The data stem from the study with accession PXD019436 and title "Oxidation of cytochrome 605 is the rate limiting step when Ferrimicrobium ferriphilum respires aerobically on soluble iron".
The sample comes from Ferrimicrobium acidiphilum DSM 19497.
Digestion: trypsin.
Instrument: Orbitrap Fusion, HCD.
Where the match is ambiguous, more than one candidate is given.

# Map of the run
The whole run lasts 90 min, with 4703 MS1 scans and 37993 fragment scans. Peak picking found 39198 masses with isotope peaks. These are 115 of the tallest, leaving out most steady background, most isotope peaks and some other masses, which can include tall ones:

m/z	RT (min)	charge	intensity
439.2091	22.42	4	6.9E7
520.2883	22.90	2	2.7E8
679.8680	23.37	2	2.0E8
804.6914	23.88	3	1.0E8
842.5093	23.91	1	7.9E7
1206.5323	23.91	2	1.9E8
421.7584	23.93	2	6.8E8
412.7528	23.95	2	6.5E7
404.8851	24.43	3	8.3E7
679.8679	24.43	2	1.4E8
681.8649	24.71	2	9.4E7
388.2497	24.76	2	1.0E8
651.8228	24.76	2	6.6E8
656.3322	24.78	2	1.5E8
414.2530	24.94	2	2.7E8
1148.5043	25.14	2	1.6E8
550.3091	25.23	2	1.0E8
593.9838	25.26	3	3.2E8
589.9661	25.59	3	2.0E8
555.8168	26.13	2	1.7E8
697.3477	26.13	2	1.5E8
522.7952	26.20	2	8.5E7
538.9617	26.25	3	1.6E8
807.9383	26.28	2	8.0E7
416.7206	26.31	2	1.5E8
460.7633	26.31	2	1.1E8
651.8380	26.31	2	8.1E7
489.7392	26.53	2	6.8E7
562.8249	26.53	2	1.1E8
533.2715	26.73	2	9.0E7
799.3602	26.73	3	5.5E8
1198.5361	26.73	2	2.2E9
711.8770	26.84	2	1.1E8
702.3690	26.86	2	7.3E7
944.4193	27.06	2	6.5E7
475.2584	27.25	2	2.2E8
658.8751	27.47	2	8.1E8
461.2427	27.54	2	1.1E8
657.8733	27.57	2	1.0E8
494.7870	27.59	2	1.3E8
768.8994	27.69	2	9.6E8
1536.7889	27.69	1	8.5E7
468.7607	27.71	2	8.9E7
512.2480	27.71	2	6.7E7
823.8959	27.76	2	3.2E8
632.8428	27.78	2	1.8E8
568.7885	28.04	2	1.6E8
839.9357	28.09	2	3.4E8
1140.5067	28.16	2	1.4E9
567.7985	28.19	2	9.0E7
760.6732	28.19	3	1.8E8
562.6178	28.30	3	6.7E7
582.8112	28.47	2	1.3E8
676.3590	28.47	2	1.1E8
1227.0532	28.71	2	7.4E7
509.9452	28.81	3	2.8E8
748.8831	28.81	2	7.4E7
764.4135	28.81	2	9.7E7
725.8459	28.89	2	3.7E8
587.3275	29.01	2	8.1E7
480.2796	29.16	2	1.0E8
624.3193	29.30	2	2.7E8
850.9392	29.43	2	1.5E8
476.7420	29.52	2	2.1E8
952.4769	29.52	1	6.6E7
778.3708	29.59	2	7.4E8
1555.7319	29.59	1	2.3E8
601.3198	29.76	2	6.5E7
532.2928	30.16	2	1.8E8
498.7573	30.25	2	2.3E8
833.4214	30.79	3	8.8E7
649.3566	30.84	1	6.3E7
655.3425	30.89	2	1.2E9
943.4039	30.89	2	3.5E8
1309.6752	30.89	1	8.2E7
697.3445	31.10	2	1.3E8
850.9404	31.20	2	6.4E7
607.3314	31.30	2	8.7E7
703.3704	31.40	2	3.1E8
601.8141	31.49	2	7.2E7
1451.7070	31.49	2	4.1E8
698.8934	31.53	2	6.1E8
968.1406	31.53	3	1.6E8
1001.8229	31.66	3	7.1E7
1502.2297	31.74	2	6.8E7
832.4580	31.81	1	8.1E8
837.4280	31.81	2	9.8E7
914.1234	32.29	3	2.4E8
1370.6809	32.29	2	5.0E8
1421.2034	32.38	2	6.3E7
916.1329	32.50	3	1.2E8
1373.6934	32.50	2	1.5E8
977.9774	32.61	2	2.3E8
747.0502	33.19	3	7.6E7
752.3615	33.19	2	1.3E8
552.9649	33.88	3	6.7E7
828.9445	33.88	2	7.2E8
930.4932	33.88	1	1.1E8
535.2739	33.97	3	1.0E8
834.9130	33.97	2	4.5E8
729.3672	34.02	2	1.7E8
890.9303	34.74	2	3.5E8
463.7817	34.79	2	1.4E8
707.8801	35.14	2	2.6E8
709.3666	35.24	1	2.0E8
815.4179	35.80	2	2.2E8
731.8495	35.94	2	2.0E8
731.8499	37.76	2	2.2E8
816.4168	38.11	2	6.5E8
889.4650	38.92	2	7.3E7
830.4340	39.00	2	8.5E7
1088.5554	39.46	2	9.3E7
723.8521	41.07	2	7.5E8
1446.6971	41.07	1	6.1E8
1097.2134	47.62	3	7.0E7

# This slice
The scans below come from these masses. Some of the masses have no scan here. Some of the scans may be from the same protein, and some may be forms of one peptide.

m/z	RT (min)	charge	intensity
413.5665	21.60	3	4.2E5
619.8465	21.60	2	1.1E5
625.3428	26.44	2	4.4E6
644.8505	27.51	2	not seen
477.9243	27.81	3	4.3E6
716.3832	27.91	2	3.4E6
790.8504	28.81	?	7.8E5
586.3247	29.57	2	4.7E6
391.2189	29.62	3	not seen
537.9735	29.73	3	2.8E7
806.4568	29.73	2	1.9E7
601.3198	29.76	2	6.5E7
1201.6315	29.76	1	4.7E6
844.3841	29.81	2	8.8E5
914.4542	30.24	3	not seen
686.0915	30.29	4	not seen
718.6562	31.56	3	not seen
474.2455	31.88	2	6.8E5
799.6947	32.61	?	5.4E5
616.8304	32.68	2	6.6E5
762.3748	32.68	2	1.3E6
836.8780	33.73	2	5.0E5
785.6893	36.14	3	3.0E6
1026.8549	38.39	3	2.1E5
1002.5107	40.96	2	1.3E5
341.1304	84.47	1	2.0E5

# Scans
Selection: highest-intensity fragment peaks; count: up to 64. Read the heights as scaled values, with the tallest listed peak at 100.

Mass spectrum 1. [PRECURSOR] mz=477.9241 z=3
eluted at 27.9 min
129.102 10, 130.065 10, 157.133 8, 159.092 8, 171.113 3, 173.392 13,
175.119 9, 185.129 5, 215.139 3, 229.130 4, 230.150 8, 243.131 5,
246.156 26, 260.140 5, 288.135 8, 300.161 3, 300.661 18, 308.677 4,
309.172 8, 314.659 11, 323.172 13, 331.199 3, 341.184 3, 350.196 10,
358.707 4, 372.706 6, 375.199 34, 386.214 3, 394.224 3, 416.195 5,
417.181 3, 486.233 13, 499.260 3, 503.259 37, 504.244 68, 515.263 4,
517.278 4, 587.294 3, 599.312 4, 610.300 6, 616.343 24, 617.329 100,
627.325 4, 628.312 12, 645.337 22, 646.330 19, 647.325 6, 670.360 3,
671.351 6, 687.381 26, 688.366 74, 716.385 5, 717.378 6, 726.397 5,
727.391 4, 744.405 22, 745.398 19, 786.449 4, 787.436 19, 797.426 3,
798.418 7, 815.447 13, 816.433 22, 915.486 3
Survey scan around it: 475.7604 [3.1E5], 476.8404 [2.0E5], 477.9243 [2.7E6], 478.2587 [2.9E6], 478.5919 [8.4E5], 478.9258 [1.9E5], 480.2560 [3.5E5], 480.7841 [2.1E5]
Proposed peptide: TKTWQVALQ[Deamidated]EAR
Conf.: highly likely, 90%
Protein: Aspartyl/asparaginyl beta-hydroxylase (FEAC_21390, A0A0D8FS92)
Fragment matches:
617.329 y5
688.366 y6
504.244 y4
375.199 y3
246.156 y2
744.405 b6
645.337 b5
787.436 y7
815.447 b7
486.233 y4-H2O
323.172 b5²⁺
628.312 b5-NH3
314.659 b5-NH3²⁺
175.119 y1
288.135 internal-TW
309.172 y5²⁺
230.150 b2
157.133 internal-AL-CO
159.092 immonium W
798.418 b7-NH3
372.706 b6²⁺
416.195 internal-TWQ
185.129 internal-AL
716.385 prec²⁺
726.397 b6-H2O
260.140 internal-TW-CO
517.278 b4
627.325 b5-H2O
515.263 internal-TWQV
229.130 y2-NH3
599.312 y5-H2O
331.199 b3
915.486 y8
670.360 y6-H2O
797.426 b7-H2O
394.224 y7²⁺
499.260 b4-H2O
300.161 y5-H2O²⁺
171.113 internal-VA

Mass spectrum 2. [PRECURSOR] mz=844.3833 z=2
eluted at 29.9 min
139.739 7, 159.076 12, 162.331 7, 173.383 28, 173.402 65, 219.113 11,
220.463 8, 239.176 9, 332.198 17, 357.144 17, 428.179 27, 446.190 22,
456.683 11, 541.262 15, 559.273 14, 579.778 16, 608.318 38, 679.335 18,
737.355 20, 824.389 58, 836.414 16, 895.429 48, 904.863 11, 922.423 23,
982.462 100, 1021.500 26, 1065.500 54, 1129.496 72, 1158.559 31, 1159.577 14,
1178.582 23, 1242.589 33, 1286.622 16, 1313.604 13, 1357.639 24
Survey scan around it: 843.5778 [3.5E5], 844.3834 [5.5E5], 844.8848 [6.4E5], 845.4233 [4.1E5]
Proposed peptide: SATDALM[Oxidation]SASQ[Deamidated]GFTQR
Conf.: almost certain, 98%
Protein: Chaperone protein DnaK (dnaK, A0A0D8FY77)
Fragment matches:
982.462 y9
1129.496 y10
824.389 y7
1065.500 y10-CH4SO
895.429 y8
608.318 y5
1242.589 y11
428.179 b5-H2O
1178.582 y11-CH4SO
446.190 b5
737.355 y6
357.144 b4-H2O
541.262 b6-H2O
559.273 b6
1313.604 y12
159.076 b2

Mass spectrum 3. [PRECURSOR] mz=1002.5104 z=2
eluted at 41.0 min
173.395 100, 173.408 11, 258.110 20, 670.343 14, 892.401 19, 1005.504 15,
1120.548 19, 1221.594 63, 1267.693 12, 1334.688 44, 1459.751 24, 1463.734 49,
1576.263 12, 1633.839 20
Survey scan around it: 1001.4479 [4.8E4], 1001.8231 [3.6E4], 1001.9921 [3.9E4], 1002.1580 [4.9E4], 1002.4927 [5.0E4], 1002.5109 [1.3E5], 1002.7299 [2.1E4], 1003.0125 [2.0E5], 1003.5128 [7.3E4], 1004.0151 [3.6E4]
Proposed peptide: AGELGLELTDDATTSLLQ[Deamidated]R
Conf.: more likely than not, 75%
Protein: Citramalate synthase (leuA2, A0A0D8FW24), if the peptide is right
Fragment matches:
1221.594 y11
1463.734 y13
1334.688 y12
258.110 b3
1633.839 y15
1120.548 y10
670.343 b7

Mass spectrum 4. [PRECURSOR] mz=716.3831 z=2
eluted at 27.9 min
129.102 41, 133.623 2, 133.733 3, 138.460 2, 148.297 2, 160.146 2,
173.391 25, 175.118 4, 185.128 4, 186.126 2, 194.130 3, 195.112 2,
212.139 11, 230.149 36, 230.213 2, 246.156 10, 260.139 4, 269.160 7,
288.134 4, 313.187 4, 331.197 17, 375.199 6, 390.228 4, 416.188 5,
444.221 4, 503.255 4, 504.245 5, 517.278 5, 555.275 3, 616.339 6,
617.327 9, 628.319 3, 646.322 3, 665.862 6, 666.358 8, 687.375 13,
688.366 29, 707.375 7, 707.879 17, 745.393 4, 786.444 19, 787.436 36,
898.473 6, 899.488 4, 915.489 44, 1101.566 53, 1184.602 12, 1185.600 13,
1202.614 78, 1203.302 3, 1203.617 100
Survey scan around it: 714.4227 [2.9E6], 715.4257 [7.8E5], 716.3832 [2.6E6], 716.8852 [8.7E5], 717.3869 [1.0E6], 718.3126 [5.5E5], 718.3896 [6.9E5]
Same neutral mass as scan 1, at another charge and at about the same time. A modification may sit on another residue here, which would move the fragments between the two sites. Recurring here: scan 1's b2, b3, b4, y1, y2, y3 and y8.
Proposed peptide: TKTWQ[Deamidated]VALQEAR
Conf.: almost certain, 98%
Protein: Aspartyl/asparaginyl beta-hydroxylase (FEAC_21390, A0A0D8FS92)
Fragment matches:
1203.617 y10 13C
1202.614 y10
1101.566 y9
915.489 y8
230.149 b2
786.444 y7
331.197 b3
707.879 prec-NH3²⁺
1185.600 y10-NH3
687.375 y6
1184.602 y10-H2O
212.139 b2-H2O
246.156 y2
666.358 y11²⁺ 13C
707.375 prec-H2O²⁺
616.339 y5
898.473 y8-NH3
665.862 y11²⁺
375.199 y3
517.278 b4
503.255 y4
288.134 internal-TW
175.118 y1
745.393 b6
313.187 b3-H2O
260.139 internal-TW-CO
185.128 internal-AL
646.322 b5

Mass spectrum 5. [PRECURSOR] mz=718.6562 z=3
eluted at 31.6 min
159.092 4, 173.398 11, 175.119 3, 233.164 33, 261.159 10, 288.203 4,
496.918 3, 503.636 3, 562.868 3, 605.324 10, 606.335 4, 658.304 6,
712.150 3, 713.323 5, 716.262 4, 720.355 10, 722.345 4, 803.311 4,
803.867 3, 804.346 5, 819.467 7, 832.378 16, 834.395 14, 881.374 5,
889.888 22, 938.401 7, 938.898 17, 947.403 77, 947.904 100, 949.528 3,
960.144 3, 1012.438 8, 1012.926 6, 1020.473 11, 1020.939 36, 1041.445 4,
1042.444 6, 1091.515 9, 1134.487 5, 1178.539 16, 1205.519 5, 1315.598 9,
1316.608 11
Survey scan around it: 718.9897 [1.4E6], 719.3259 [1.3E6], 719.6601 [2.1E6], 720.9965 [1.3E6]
Proposed peptide: LFDDGYQHSAWNDSTELR
Conf.: almost certain, 99%
Protein: Aspartyl/asparaginyl beta-hydroxylase (FEAC_21390, A0A0D8FS92)
Fragment matches:
947.904 y16²⁺ 13C
947.403 y16²⁺
1020.939 y17²⁺
233.164 a2
889.888 y15²⁺
938.898 y16-NH3²⁺
1178.539 y10
832.378 y14²⁺
834.395 y7
1020.473 y8
1316.608 y11 13C
605.324 y5
720.355 y6
261.159 b2
1315.598 y11
1091.515 y9
938.401 y16-H2O²⁺
658.304 y11²⁺
881.374 y15-NH3²⁺
1134.487 b10
713.323 y12-H2O²⁺
159.092 immonium W
288.203 y2
803.867 y13²⁺
175.119 y1

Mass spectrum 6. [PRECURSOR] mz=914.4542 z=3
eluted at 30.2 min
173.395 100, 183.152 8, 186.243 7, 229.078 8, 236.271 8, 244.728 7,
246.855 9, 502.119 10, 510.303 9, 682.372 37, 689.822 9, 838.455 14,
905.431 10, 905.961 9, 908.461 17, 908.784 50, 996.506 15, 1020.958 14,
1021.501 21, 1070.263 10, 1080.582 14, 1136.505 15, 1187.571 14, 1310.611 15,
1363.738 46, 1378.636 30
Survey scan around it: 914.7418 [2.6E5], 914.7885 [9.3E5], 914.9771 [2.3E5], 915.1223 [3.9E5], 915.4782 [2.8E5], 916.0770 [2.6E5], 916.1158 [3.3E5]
Proposed peptide: RTEVFTTADDNQPSVEIHVLQGER
Conf.: about even, 60%
Protein: Chaperone protein DnaK (dnaK, A0A0D8FY77), if the peptide is right
Fragment matches:
908.784 prec-NH3³⁺
1363.738 y12
682.372 y12²⁺
1378.636 b12
1021.501 b9
908.461 prec-H2O³⁺
838.455 y7
1080.582 y9
689.822 b12²⁺

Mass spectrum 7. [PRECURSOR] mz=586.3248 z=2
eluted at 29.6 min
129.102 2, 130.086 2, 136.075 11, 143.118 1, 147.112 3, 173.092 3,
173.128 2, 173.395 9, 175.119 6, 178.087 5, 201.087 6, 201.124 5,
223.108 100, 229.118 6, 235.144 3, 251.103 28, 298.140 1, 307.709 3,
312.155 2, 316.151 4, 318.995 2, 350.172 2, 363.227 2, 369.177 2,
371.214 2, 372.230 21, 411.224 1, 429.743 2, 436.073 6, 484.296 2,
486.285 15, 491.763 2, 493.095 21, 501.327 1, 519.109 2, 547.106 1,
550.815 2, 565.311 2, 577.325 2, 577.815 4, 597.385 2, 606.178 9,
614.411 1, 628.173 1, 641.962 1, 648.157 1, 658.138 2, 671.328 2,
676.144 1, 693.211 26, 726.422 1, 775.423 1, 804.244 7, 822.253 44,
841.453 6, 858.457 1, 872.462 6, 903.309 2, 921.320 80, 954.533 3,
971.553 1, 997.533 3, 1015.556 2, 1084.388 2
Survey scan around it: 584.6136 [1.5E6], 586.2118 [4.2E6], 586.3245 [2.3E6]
Proposed peptide: AELDELLGRR
Conf.: almost certain, 99%
Protein: Aspartyl/asparaginyl beta-hydroxylase (FEAC_21390, A0A0D8FS92)
Fragment matches:
372.230 y6²⁺
486.285 y8²⁺
175.119 y1
201.087 b2
841.453 y7-NH3
577.815 prec-NH3²⁺
173.092 a2
997.533 b9
954.533 y8-NH3
307.709 y5²⁺
371.214 y3-NH3
577.325 prec-H2O²⁺
484.296 y4-NH3
597.385 y5-NH3
363.227 y6-H2O²⁺
429.743 y7²⁺
671.328 b6
726.422 y6-NH3
501.327 y4
614.411 y5

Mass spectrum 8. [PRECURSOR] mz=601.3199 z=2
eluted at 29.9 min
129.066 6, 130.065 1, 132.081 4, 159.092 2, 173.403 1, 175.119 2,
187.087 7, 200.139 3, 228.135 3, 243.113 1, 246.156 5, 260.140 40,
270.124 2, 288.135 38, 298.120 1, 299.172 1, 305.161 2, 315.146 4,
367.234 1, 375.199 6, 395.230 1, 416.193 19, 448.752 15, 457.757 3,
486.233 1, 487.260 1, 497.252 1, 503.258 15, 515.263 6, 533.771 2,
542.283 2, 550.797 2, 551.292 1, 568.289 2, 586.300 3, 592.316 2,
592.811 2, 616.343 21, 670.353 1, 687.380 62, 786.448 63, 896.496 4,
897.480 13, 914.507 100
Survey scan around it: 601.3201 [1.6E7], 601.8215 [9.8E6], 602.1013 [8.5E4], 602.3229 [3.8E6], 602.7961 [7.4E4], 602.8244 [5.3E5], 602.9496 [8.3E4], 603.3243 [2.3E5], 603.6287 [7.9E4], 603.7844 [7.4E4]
Relative to scan 1, the neutral mass is about 230.13 Da lighter. The peaks in common include that scan's y1, y2 and y3.
Proposed peptide: TWQVALQEAR
Conf.: almost certain, 99%
Protein: Aspartyl/asparaginyl beta-hydroxylase (FEAC_21390, A0A0D8FS92)
Fragment matches:
914.507 y8
786.448 y7
687.380 y6
260.140 a2
288.135 b2
616.343 y5
416.193 b3
448.752 y8-H2O²⁺
503.258 y4
897.480 y8-NH3
375.199 y3
515.263 b4
246.156 y2
315.146 internal-WQ
896.496 y8-H2O
457.757 y8²⁺
228.135 internal-QV
586.300 b5
200.139 internal-QV-CO
550.797 y9²⁺
175.119 y1
159.092 immonium W
270.124 b2-H2O
592.811 prec-NH3²⁺
568.289 b5-H2O
592.316 prec-H2O²⁺
542.283 y9-NH3²⁺
486.233 y4-NH3
670.353 y6-NH3
299.172 internal-QVA
497.252 b4-H2O

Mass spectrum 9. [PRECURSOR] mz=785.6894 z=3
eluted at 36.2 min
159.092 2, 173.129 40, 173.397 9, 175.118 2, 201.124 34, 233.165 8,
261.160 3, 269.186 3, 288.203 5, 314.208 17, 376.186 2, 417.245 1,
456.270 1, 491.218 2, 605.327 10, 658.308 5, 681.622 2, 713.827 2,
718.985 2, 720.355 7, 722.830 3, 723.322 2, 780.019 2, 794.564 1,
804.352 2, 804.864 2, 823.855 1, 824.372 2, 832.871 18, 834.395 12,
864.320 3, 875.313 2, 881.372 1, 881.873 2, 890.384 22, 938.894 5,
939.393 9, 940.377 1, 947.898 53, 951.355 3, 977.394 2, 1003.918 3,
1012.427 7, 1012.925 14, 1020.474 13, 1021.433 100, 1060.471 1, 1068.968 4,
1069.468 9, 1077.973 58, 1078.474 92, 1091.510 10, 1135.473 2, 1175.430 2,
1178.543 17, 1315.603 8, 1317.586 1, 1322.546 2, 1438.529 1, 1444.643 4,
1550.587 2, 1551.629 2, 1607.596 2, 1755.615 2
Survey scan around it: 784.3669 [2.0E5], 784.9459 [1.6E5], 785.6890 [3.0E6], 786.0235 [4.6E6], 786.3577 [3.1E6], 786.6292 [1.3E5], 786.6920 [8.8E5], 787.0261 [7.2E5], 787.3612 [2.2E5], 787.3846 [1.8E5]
Against scan 5, this peptide measures about 201.10 Da heavier. The peaks in common include scan 5's y5, y6, y7, y8, y9, y10, y11 and y11²⁺.
Proposed peptide: SLLFDDGYQ[Deamidated]HSAWNDSTELR
Conf.: almost certain, 99%
Protein: Aspartyl/asparaginyl beta-hydroxylase (FEAC_21390, A0A0D8FS92)
Fragment matches:
1021.433 y17²⁺
1078.474 y18²⁺ 13C
1077.973 y18²⁺
947.898 y16²⁺
173.129 a2
201.124 b2
890.384 y15²⁺
832.871 y14²⁺
314.208 b3
1178.543 y10
1012.925 y17-NH3²⁺
1020.474 y8
834.395 y7
605.327 y5
1091.510 y9
1069.468 y18-NH3²⁺
939.393 y16-NH3²⁺
233.165 internal-LF-CO
1315.603 y11
1012.427 y17-H2O²⁺
720.355 y6
658.308 y11²⁺
288.203 y2
938.894 y16-H2O²⁺
1068.968 y18-H2O²⁺
1444.643 y12
261.160 internal-LF
722.830 y12²⁺
713.827 y12-H2O²⁺
881.873 y15-NH3²⁺
159.092 immonium W
718.985 y18³⁺
376.186 internal-LFD
175.118 y1
804.352 y13²⁺
780.019 prec-NH3³⁺
417.245 y3
1317.586 b12-H2O
881.372 y15-H2O²⁺
823.855 y14-H2O²⁺

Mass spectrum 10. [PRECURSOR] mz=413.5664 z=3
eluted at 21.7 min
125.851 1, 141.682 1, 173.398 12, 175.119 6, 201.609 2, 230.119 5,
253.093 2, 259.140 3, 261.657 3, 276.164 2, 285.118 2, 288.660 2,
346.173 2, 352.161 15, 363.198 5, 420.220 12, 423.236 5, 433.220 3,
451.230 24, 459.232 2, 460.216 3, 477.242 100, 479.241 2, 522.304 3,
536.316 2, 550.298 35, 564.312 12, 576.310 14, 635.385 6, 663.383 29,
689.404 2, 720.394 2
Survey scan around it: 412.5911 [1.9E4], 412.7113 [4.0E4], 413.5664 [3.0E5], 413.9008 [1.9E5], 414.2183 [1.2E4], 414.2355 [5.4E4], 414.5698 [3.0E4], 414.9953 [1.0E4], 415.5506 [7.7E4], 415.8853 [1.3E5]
Proposed peptide: VDHVVLVGGSTR
Conf.: almost certain, 99%
Protein: Chaperone protein DnaK (dnaK, A0A0D8FY77)
Fragment matches:
477.242 y5
550.298 b5
663.383 b6
451.230 b4
352.161 b3
576.310 y6
420.220 y4
635.385 a6
175.119 y1
230.119 y5-H2O²⁺
423.236 a4
363.198 y3
522.304 a5
259.140 y2-NH3
460.216 y5-NH3
433.220 b4-H2O
459.232 y5-H2O
276.164 y2
346.173 y3-NH3
253.093 internal-DH
288.660 y6²⁺
201.609 y4-H2O²⁺

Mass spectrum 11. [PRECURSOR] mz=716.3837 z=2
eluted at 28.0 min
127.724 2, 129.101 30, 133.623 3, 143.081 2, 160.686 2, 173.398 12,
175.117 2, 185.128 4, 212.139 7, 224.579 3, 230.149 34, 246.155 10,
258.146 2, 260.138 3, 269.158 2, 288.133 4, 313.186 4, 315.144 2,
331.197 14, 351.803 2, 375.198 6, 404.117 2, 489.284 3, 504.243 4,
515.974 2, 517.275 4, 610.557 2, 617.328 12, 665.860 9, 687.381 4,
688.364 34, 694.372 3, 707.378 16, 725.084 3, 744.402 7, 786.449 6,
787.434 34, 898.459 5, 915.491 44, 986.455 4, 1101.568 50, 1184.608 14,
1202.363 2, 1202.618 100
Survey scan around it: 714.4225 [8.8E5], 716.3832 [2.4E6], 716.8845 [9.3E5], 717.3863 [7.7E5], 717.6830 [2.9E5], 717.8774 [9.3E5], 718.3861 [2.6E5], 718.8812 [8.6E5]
The same precursor as scan 4 and at about the same time. A modification may sit on another residue here, which would move the fragments between the two sites. Shared peaks include scan 4's b4, y1, y2, y3, y8, y9, y10 and y11²⁺.
Proposed peptide: TKTWQVALQ[Deamidated]EAR
Conf.: almost certain, 99%
Protein: Aspartyl/asparaginyl beta-hydroxylase (FEAC_21390, A0A0D8FS92)
Fragment matches:
1202.618 y10
1101.568 y9
915.491 y8
787.434 y7
230.149 b2
688.364 y6
707.378 prec-H2O²⁺
1184.608 y10-H2O
331.197 b3
617.328 y5
246.155 y2
665.860 y11²⁺
744.402 b6
212.139 b2-H2O
375.198 y3
898.459 y8-NH3
517.275 b4
313.186 b3-H2O
288.133 internal-TW
185.128 internal-AL
504.243 y4
260.138 internal-TW-CO
489.284 a4
175.117 y1
315.144 internal-WQ

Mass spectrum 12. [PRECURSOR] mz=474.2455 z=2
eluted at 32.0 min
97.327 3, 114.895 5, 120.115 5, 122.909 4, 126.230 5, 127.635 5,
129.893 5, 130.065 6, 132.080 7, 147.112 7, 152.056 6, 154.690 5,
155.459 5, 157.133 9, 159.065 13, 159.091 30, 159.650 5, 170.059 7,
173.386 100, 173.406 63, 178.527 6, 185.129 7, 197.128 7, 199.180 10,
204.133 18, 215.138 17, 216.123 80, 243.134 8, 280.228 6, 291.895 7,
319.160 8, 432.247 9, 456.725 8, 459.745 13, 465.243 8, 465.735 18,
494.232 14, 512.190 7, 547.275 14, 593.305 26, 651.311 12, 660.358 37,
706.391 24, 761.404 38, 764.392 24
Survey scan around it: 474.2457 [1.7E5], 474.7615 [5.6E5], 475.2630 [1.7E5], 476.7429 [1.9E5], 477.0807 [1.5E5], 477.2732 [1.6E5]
Proposed peptide: WTIDIDGK
Conf.: almost certain, 99%
Protein: Chaperone protein DnaK (dnaK, A0A0D8FY77)
Fragment matches:
761.404 y7
660.358 y6
159.091 immonium W
465.735 prec-NH3²⁺
204.133 y2
547.275 y5
432.247 y4
465.243 prec-H2O²⁺
319.160 y3
147.112 y1

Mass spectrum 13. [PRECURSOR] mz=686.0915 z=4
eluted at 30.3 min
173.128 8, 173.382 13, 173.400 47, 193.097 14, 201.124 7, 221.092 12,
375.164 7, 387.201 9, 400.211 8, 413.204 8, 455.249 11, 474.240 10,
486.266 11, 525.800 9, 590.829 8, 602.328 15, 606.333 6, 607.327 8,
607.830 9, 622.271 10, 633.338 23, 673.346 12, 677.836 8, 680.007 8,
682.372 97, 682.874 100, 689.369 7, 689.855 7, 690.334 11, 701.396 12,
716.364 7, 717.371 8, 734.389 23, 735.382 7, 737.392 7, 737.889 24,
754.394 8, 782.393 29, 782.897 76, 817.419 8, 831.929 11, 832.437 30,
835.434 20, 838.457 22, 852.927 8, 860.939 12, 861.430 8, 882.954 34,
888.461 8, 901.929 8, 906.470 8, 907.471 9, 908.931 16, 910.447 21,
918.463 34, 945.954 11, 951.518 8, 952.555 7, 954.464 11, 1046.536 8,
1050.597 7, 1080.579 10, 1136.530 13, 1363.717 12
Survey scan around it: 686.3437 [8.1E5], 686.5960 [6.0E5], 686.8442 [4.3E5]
Proposed peptide: RTEVFTTADDNQPSVEIHVLQGER
Conf.: almost certain, 99%
Protein: Chaperone protein DnaK (dnaK, A0A0D8FY77)
Fragment matches:
682.874 y12²⁺ 13C
682.372 y12²⁺
918.463 y16²⁺
737.889 y13-NH3²⁺
633.338 b5
734.389 b6
838.457 y7
835.434 b7
602.328 y5
1136.530 b10
701.396 y6
860.939 y15²⁺
1363.717 y12
486.266 b4
455.249 y12³⁺
1080.579 y9
907.471 b8 13C
387.201 b3
906.470 b8
817.419 b7-H2O
888.461 b8-H2O
413.204 internal-PSVE
716.364 b6-H2O
737.392 y13-H2O²⁺

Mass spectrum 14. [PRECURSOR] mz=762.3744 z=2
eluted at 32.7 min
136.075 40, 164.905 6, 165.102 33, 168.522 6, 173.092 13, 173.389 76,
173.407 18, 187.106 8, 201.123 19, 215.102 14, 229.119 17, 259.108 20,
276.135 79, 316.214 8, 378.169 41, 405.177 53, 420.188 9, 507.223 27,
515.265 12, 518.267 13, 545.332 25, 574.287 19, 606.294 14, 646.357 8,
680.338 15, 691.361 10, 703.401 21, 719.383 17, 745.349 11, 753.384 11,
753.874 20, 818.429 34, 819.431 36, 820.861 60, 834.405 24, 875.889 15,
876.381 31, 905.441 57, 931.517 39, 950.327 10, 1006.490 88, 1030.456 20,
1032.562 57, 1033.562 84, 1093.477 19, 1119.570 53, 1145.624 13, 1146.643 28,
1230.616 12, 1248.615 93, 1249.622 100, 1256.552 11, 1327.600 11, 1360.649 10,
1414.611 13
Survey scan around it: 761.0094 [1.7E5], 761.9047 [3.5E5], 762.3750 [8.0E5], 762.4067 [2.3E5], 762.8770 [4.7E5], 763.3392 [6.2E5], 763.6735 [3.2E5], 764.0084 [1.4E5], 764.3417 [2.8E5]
Proposed peptide: FQELTADLVQ[Deamidated]AC[Carbamidomethyl]K
Conf.: highly likely, 95%
Protein: Chaperone protein DnaK (dnaK, A0A0D8FY77)
Fragment matches:
1249.622 y11 13C
1248.615 y11
1006.490 y9
276.135 b2
905.441 y8
405.177 b3
1119.570 y10
507.223 y4
834.405 y7
259.108 b2-NH3
719.383 y6
606.294 y5
518.267 b4
1230.616 y11-H2O

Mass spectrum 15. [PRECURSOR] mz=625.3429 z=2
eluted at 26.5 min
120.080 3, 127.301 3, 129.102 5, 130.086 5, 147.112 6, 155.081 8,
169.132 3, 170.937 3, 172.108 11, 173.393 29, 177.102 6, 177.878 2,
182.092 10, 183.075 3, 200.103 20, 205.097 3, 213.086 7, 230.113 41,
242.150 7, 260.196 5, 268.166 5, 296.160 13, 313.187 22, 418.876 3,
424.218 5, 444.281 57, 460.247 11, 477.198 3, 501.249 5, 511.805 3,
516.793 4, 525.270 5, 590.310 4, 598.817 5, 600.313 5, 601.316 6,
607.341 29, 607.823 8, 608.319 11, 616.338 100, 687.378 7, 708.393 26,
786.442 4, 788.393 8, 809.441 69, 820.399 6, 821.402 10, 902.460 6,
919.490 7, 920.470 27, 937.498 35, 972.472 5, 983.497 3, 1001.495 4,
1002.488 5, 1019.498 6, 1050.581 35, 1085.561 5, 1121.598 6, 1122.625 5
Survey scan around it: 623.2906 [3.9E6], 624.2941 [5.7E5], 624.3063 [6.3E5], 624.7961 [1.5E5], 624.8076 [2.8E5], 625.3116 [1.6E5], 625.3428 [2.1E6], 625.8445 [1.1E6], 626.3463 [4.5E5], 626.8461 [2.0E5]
Proposed peptide: QALQTTYPSLK
Conf.: almost certain, 99%
Protein: Citramalate synthase (leuA2, A0A0D8FW24)
Fragment matches:
616.338 prec-H2O²⁺
809.441 y7
444.281 y4
230.113 internal-QT
937.498 y8
1050.581 y9
607.341 y5
920.470 y8-NH3
708.393 y6
313.187 b3
200.103 b2
296.160 b3-NH3
460.247 y8-H2O²⁺
172.108 a2
182.092 b2-H2O
788.393 b7-H2O
242.150 internal-LQ
919.490 y8-H2O
147.112 y1
424.218 b4-NH3
260.196 y2
525.270 b5-NH3
129.102 y1-H2O
130.086 y1-NH3
1085.561 b10-H2O
972.472 b9-H2O
516.793 y9-H2O²⁺
183.075 b2-NH3

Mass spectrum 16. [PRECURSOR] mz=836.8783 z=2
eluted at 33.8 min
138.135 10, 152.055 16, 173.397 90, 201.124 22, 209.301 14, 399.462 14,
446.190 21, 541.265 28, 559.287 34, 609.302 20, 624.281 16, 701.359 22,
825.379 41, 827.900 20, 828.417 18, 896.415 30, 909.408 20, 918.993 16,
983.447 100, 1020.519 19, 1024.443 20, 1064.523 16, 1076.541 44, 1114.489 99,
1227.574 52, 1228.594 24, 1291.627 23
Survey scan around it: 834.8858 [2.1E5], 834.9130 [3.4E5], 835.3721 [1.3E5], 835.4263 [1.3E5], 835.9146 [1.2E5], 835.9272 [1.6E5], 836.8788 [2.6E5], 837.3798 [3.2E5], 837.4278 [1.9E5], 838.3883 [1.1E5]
Relative to scan 2, this peptide measures about 15.01 Da lighter. Shared peaks include scan 2's b5. Shifted by that mass: scan 2's y10 to 1114.489, y11 to 1227.574.
Proposed peptide: SATDALMSASQ[Deamidated]GFTQ[Deamidated]R
Conf.: highly likely, 90%
Protein: Chaperone protein DnaK (dnaK, A0A0D8FY77)
Fragment matches:
983.447 y9
1114.489 y10
1227.574 y11
825.379 y7
896.415 y8
541.265 b6-H2O
446.190 b5
609.302 y5

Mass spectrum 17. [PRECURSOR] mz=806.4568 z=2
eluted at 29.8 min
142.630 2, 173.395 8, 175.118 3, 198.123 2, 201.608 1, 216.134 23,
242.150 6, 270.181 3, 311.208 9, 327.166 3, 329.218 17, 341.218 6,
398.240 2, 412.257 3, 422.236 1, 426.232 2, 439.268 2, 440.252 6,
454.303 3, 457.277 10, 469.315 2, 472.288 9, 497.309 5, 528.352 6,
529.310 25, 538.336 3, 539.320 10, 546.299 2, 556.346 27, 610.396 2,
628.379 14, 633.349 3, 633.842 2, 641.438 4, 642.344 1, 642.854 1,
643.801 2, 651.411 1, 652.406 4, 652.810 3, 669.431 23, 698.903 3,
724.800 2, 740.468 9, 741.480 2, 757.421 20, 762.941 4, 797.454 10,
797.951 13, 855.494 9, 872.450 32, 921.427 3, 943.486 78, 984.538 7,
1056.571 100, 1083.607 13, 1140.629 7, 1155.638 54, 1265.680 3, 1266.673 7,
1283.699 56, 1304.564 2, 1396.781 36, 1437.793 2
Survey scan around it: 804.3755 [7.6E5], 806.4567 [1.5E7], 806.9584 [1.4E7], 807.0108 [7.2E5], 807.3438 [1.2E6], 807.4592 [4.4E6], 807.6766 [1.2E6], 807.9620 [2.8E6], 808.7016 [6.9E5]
Proposed peptide: SKIQVIADEVGPSLR
Conf.: almost certain, 99%
Protein: Single-stranded DNA-binding protein (ssb, A0A0D8FW67)
Fragment matches:
1056.571 y10
943.486 y9
1283.699 y12
1155.638 y11
1396.781 y13
872.450 y8
556.346 b5
529.310 y5
669.431 b6
216.134 b2
757.421 y7
329.218 b3
628.379 y6
797.951 prec-NH3²⁺
1083.607 b10
539.320 b5-NH3
457.277 b4
797.454 prec-H2O²⁺
855.494 b8
472.288 y4
311.208 b3-H2O
740.468 b7
1140.629 b11
984.538 b9
1266.673 y12-NH3
440.252 b4-NH3
242.150 internal-IQ
341.218 internal-IQV
528.352 a5
652.406 b6-NH3
641.438 a6
762.941 y14²⁺
1265.680 y12-H2O
175.118 y1
538.336 b5-H2O
412.257 internal-QVIA
454.303 internal-IQVI
633.349 y12-H2O²⁺
198.123 b2-H2O
469.315 internal-KIQV
1437.793 b14
439.268 b4-H2O
633.842 y12-NH3²⁺

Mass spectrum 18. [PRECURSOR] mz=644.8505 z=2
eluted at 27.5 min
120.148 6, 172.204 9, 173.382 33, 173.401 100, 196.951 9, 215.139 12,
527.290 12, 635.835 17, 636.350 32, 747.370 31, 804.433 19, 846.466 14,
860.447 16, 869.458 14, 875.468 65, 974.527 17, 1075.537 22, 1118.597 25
Proposed peptide: VASGVADVC[Carbamidomethyl]IVAK
Conf.: highly likely, 90%
Protein: Citramalate synthase (leuA2, A0A0D8FW24)
Fragment matches:
875.468 y8
1118.597 y11
804.433 y7
974.527 y9
635.835 prec-H2O²⁺

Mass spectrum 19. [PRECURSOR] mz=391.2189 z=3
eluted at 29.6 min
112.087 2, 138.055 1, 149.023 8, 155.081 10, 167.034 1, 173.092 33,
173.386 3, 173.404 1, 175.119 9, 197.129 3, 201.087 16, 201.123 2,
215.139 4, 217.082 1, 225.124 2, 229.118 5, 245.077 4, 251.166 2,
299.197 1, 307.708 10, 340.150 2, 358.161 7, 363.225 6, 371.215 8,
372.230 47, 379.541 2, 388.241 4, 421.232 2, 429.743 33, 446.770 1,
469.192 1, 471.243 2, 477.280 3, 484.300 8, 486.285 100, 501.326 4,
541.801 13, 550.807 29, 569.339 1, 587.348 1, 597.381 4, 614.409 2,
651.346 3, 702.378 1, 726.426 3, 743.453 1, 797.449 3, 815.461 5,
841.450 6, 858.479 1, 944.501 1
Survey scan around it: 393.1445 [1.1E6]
The same neutral mass as scan 7, at another charge and at about the same time. Recurring here: scan 7's b2, y1, y4, y5, y5²⁺, y6²⁺, y7²⁺ and y8²⁺.
Proposed peptide: AELDELLGRR
Conf.: almost certain, 99%
Protein: Aspartyl/asparaginyl beta-hydroxylase (FEAC_21390, A0A0D8FS92)
Fragment matches:
486.285 y8²⁺
372.230 y6²⁺
429.743 y7²⁺
173.092 a2
550.807 y9²⁺
201.087 b2
541.801 y9-H2O²⁺
307.708 y5²⁺
175.119 y1
371.215 y3-NH3
484.300 y4-NH3
358.161 internal-ELD
841.450 y7-NH3
363.225 y6-H2O²⁺
229.118 internal-LD
245.077 internal-DE
501.326 y4
597.381 y5-NH3
388.241 y3
726.426 y6-NH3
477.280 y8-H2O²⁺
421.232 y7-NH3²⁺
112.087 immonium R-NH3
340.150 internal-ELD-H2O
471.243 internal-LDEL
251.166 y4²⁺
201.123 internal-LD-CO
614.409 y5
858.479 y7
743.453 y6
217.082 internal-DE-CO
299.197 y5-NH3²⁺

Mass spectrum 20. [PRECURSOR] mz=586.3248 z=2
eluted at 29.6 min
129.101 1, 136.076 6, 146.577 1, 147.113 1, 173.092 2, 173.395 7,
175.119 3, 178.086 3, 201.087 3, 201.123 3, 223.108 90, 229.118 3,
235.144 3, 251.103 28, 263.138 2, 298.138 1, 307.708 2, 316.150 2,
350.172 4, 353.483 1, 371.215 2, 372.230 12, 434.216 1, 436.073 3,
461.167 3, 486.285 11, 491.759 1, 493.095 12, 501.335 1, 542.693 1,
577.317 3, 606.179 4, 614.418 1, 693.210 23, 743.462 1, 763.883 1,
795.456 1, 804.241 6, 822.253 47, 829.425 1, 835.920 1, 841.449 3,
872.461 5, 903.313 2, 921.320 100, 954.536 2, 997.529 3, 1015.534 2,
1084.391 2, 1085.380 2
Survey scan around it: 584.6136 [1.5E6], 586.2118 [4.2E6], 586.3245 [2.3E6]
Same precursor as scan 7 and at about the same time. The peaks in common include scan 7's b2, b9, y1, y5²⁺, y6²⁺ and y8²⁺.
Proposed peptide: AELDELLGRR
Conf.: highly likely, 90%
Protein: Aspartyl/asparaginyl beta-hydroxylase (FEAC_21390, A0A0D8FS92)
Fragment matches:
372.230 y6²⁺
486.285 y8²⁺
175.119 y1
997.529 b9
577.317 prec-H2O²⁺
201.087 b2
841.449 y7-NH3
371.215 y3-NH3
307.708 y5²⁺
173.092 a2
954.536 y8-NH3

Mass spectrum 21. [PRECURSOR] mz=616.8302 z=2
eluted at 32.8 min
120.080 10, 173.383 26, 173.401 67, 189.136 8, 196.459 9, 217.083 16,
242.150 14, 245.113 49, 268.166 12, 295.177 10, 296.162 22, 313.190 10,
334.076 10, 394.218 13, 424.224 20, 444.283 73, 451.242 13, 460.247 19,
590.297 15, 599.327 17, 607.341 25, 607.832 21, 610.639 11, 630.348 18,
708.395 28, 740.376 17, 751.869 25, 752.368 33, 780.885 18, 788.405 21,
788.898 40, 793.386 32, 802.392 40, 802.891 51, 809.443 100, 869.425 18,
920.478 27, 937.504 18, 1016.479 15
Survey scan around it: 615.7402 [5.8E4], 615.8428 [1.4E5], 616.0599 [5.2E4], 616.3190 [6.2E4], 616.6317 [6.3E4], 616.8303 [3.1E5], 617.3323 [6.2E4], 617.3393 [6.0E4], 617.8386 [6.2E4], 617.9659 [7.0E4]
Relative to scan 15, the neutral mass is about 17.03 Da lighter. Recurring here: that scan's y4, y5, y6, y7 and y8. Moved by the same mass: that scan's b3 to 296.162.
Proposed peptide: [Gln->pyro-Glu]-QALQTTYPSLK
Conf.: almost certain, 99%
Protein: Citramalate synthase (leuA2, A0A0D8FW24)
Fragment matches:
809.443 y7
444.283 y4
708.395 y6
920.478 y8-NH3
607.341 y5
296.162 b3
607.832 prec-H2O²⁺
424.224 b4
460.247 y8-H2O²⁺
937.504 y8
268.166 a3
313.190 internal-ALQ

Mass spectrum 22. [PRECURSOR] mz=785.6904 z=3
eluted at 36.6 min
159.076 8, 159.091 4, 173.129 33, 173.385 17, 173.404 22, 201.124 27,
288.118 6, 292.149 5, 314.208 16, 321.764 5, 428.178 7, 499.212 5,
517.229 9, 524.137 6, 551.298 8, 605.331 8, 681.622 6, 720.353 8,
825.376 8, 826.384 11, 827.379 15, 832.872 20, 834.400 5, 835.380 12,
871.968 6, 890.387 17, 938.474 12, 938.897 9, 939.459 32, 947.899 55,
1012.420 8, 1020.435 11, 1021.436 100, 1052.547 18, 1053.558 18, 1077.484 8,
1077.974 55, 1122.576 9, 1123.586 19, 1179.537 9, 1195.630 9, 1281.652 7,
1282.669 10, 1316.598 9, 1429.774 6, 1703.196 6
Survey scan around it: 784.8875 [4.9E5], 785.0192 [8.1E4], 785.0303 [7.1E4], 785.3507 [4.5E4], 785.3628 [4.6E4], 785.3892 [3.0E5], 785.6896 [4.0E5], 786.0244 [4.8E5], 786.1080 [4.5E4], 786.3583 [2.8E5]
Same precursor as scan 9 and at about the same time. A modification may sit on another residue here, which would move the fragments between the two sites. The peaks in common include that scan's b3, y5, y6, y14²⁺, y15²⁺, y16²⁺, y17²⁺ and y18²⁺.
Proposed peptide: SLLFDDGYQHSAWN[Deamidated]DSTELR
Conf.: highly likely, 95%
Protein: Aspartyl/asparaginyl beta-hydroxylase (FEAC_21390, A0A0D8FS92)
Fragment matches:
1021.436 y17²⁺
947.899 y16²⁺
1077.974 y18²⁺
173.129 a2
201.124 b2
832.872 y14²⁺
890.387 y15²⁺
314.208 b3
835.380 y7
938.897 y16-H2O²⁺
1316.598 y11
1179.537 y10
159.076 internal-SA
605.331 y5
1012.420 y17-H2O²⁺
720.353 y6
159.091 immonium W

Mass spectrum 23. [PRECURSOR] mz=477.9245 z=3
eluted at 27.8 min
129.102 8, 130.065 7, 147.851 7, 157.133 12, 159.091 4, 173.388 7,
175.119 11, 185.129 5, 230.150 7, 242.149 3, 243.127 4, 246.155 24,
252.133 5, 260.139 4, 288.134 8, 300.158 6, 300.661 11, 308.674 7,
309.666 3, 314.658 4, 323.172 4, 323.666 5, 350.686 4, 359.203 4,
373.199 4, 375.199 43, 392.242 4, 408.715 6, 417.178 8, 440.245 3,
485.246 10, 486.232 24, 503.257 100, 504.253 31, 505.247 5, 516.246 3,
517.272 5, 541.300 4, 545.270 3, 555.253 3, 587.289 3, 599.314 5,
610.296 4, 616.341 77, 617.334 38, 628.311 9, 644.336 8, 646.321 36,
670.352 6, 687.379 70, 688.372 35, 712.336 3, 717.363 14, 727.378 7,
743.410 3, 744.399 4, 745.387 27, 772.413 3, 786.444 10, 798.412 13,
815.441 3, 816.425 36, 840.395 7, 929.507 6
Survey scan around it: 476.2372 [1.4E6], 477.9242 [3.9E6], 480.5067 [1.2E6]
The same neutral mass as scan 4, at another charge and at about the same time. The peaks in common include that scan's b6, y1, y2, y3, y4, y5, y6 and y7.
Proposed peptide: TKTWQ[Deamidated]VALQEAR
Conf.: almost certain, 98%
Protein: Aspartyl/asparaginyl beta-hydroxylase (FEAC_21390, A0A0D8FS92)
Fragment matches:
503.257 y4
616.341 y5
687.379 y6
375.199 y3
646.321 b5
816.425 b7
745.387 b6
486.232 y4-NH3
246.155 y2
798.412 b7-H2O
157.133 internal-AL-CO
175.119 y1
786.444 y7
485.246 y4-H2O
628.311 b5-H2O
417.178 internal-TWQ[Deamidated]
288.134 internal-TW
230.150 b2
727.378 b6-H2O
308.674 y5²⁺
929.507 b8
670.352 y6-NH3
408.715 b7²⁺
300.158 y5-NH3²⁺
517.272 b4
599.314 y5-NH3
323.666 b5²⁺
252.133 y4²⁺
185.129 internal-AL
159.091 immonium W
373.199 b6²⁺
314.658 b5-H2O²⁺
260.139 internal-TW-CO
243.127 y4-H2O²⁺
516.246 internal-TWQ[Deamidated]V
545.270 internal-KTWQ[Deamidated]
242.149 internal-LQ

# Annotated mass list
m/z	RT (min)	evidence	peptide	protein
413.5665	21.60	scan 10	VDHVVLVGGSTR	dnaK
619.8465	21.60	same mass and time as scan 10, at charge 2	VDHVVLVGGSTR	dnaK
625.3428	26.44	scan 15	QALQTTYPSLK	leuA2
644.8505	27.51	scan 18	VASGVADVC[Carbamidomethyl]IVAK	leuA2
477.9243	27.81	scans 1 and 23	TKTWQ[Deamidated]VALQEAR	Aspartyl/asparaginyl beta-hydroxylase (A0A0D8FS92)
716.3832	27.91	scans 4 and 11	TKTWQVALQ[Deamidated]EAR	Aspartyl/asparaginyl beta-hydroxylase (A0A0D8FS92)
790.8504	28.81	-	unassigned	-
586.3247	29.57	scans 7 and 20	AELDELLGRR	Aspartyl/asparaginyl beta-hydroxylase (A0A0D8FS92)
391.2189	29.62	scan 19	AELDELLGRR	Aspartyl/asparaginyl beta-hydroxylase (A0A0D8FS92)
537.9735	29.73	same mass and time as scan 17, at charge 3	SKIQVIADEVGPSLR	ssb
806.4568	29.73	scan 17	SKIQVIADEVGPSLR	ssb
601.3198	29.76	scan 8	TWQVALQEAR	Aspartyl/asparaginyl beta-hydroxylase (A0A0D8FS92)
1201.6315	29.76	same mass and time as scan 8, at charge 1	TWQVALQEAR	Aspartyl/asparaginyl beta-hydroxylase (A0A0D8FS92)
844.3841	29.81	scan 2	SATDALM[Oxidation]SASQ[Deamidated]GFTQR	dnaK
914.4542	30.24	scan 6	RTEVFTTADDNQPSVEIHVLQGER (uncertain)	dnaK, if the peptide is right
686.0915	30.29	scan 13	RTEVFTTADDNQPSVEIHVLQGER	dnaK
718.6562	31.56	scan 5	LFDDGYQHSAWNDSTELR	Aspartyl/asparaginyl beta-hydroxylase (A0A0D8FS92)
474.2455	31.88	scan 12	WTIDIDGK	dnaK
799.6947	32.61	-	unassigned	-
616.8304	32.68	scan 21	[Gln->pyro-Glu]-QALQTTYPSLK	leuA2
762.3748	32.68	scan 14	FQELTADLVQ[Deamidated]AC[Carbamidomethyl]K	dnaK
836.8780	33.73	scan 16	SATDALMSASQ[Deamidated]GFTQ[Deamidated]R	dnaK
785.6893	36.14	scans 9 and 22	SLLFDDGYQ[Deamidated]HSAWNDSTELR	Aspartyl/asparaginyl beta-hydroxylase (A0A0D8FS92)
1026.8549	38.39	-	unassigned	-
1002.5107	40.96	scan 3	AGELGLELTDDATTSLLQ[Deamidated]R (uncertain)	leuA2, if the peptide is right
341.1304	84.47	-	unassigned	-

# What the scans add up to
- Scans 1, 4, 5, 7, 8, 9, 11, 19, 20, 22 and 23: 5 peptides of Aspartyl/asparaginyl beta-hydroxylase (FEAC_21390, A0A0D8FS92). These scans cover residues 2-13, 81-90 and 200-219 of its 271 residues.
- Scans 2, 10, 12, 13, 14 and 16: 5 peptides of Chaperone protein DnaK (dnaK, A0A0D8FY77). These scans cover residues 77-84, 277-289, 306-317, 394-417 and 558-573 of its 618 residues. Scan 6 may belong here too.
- Scans 15, 18 and 21: 2 peptides of Citramalate synthase (leuA2, A0A0D8FW24). These scans cover residues 56-68 and 407-417 of its 488 residues. Scan 3 may belong here too.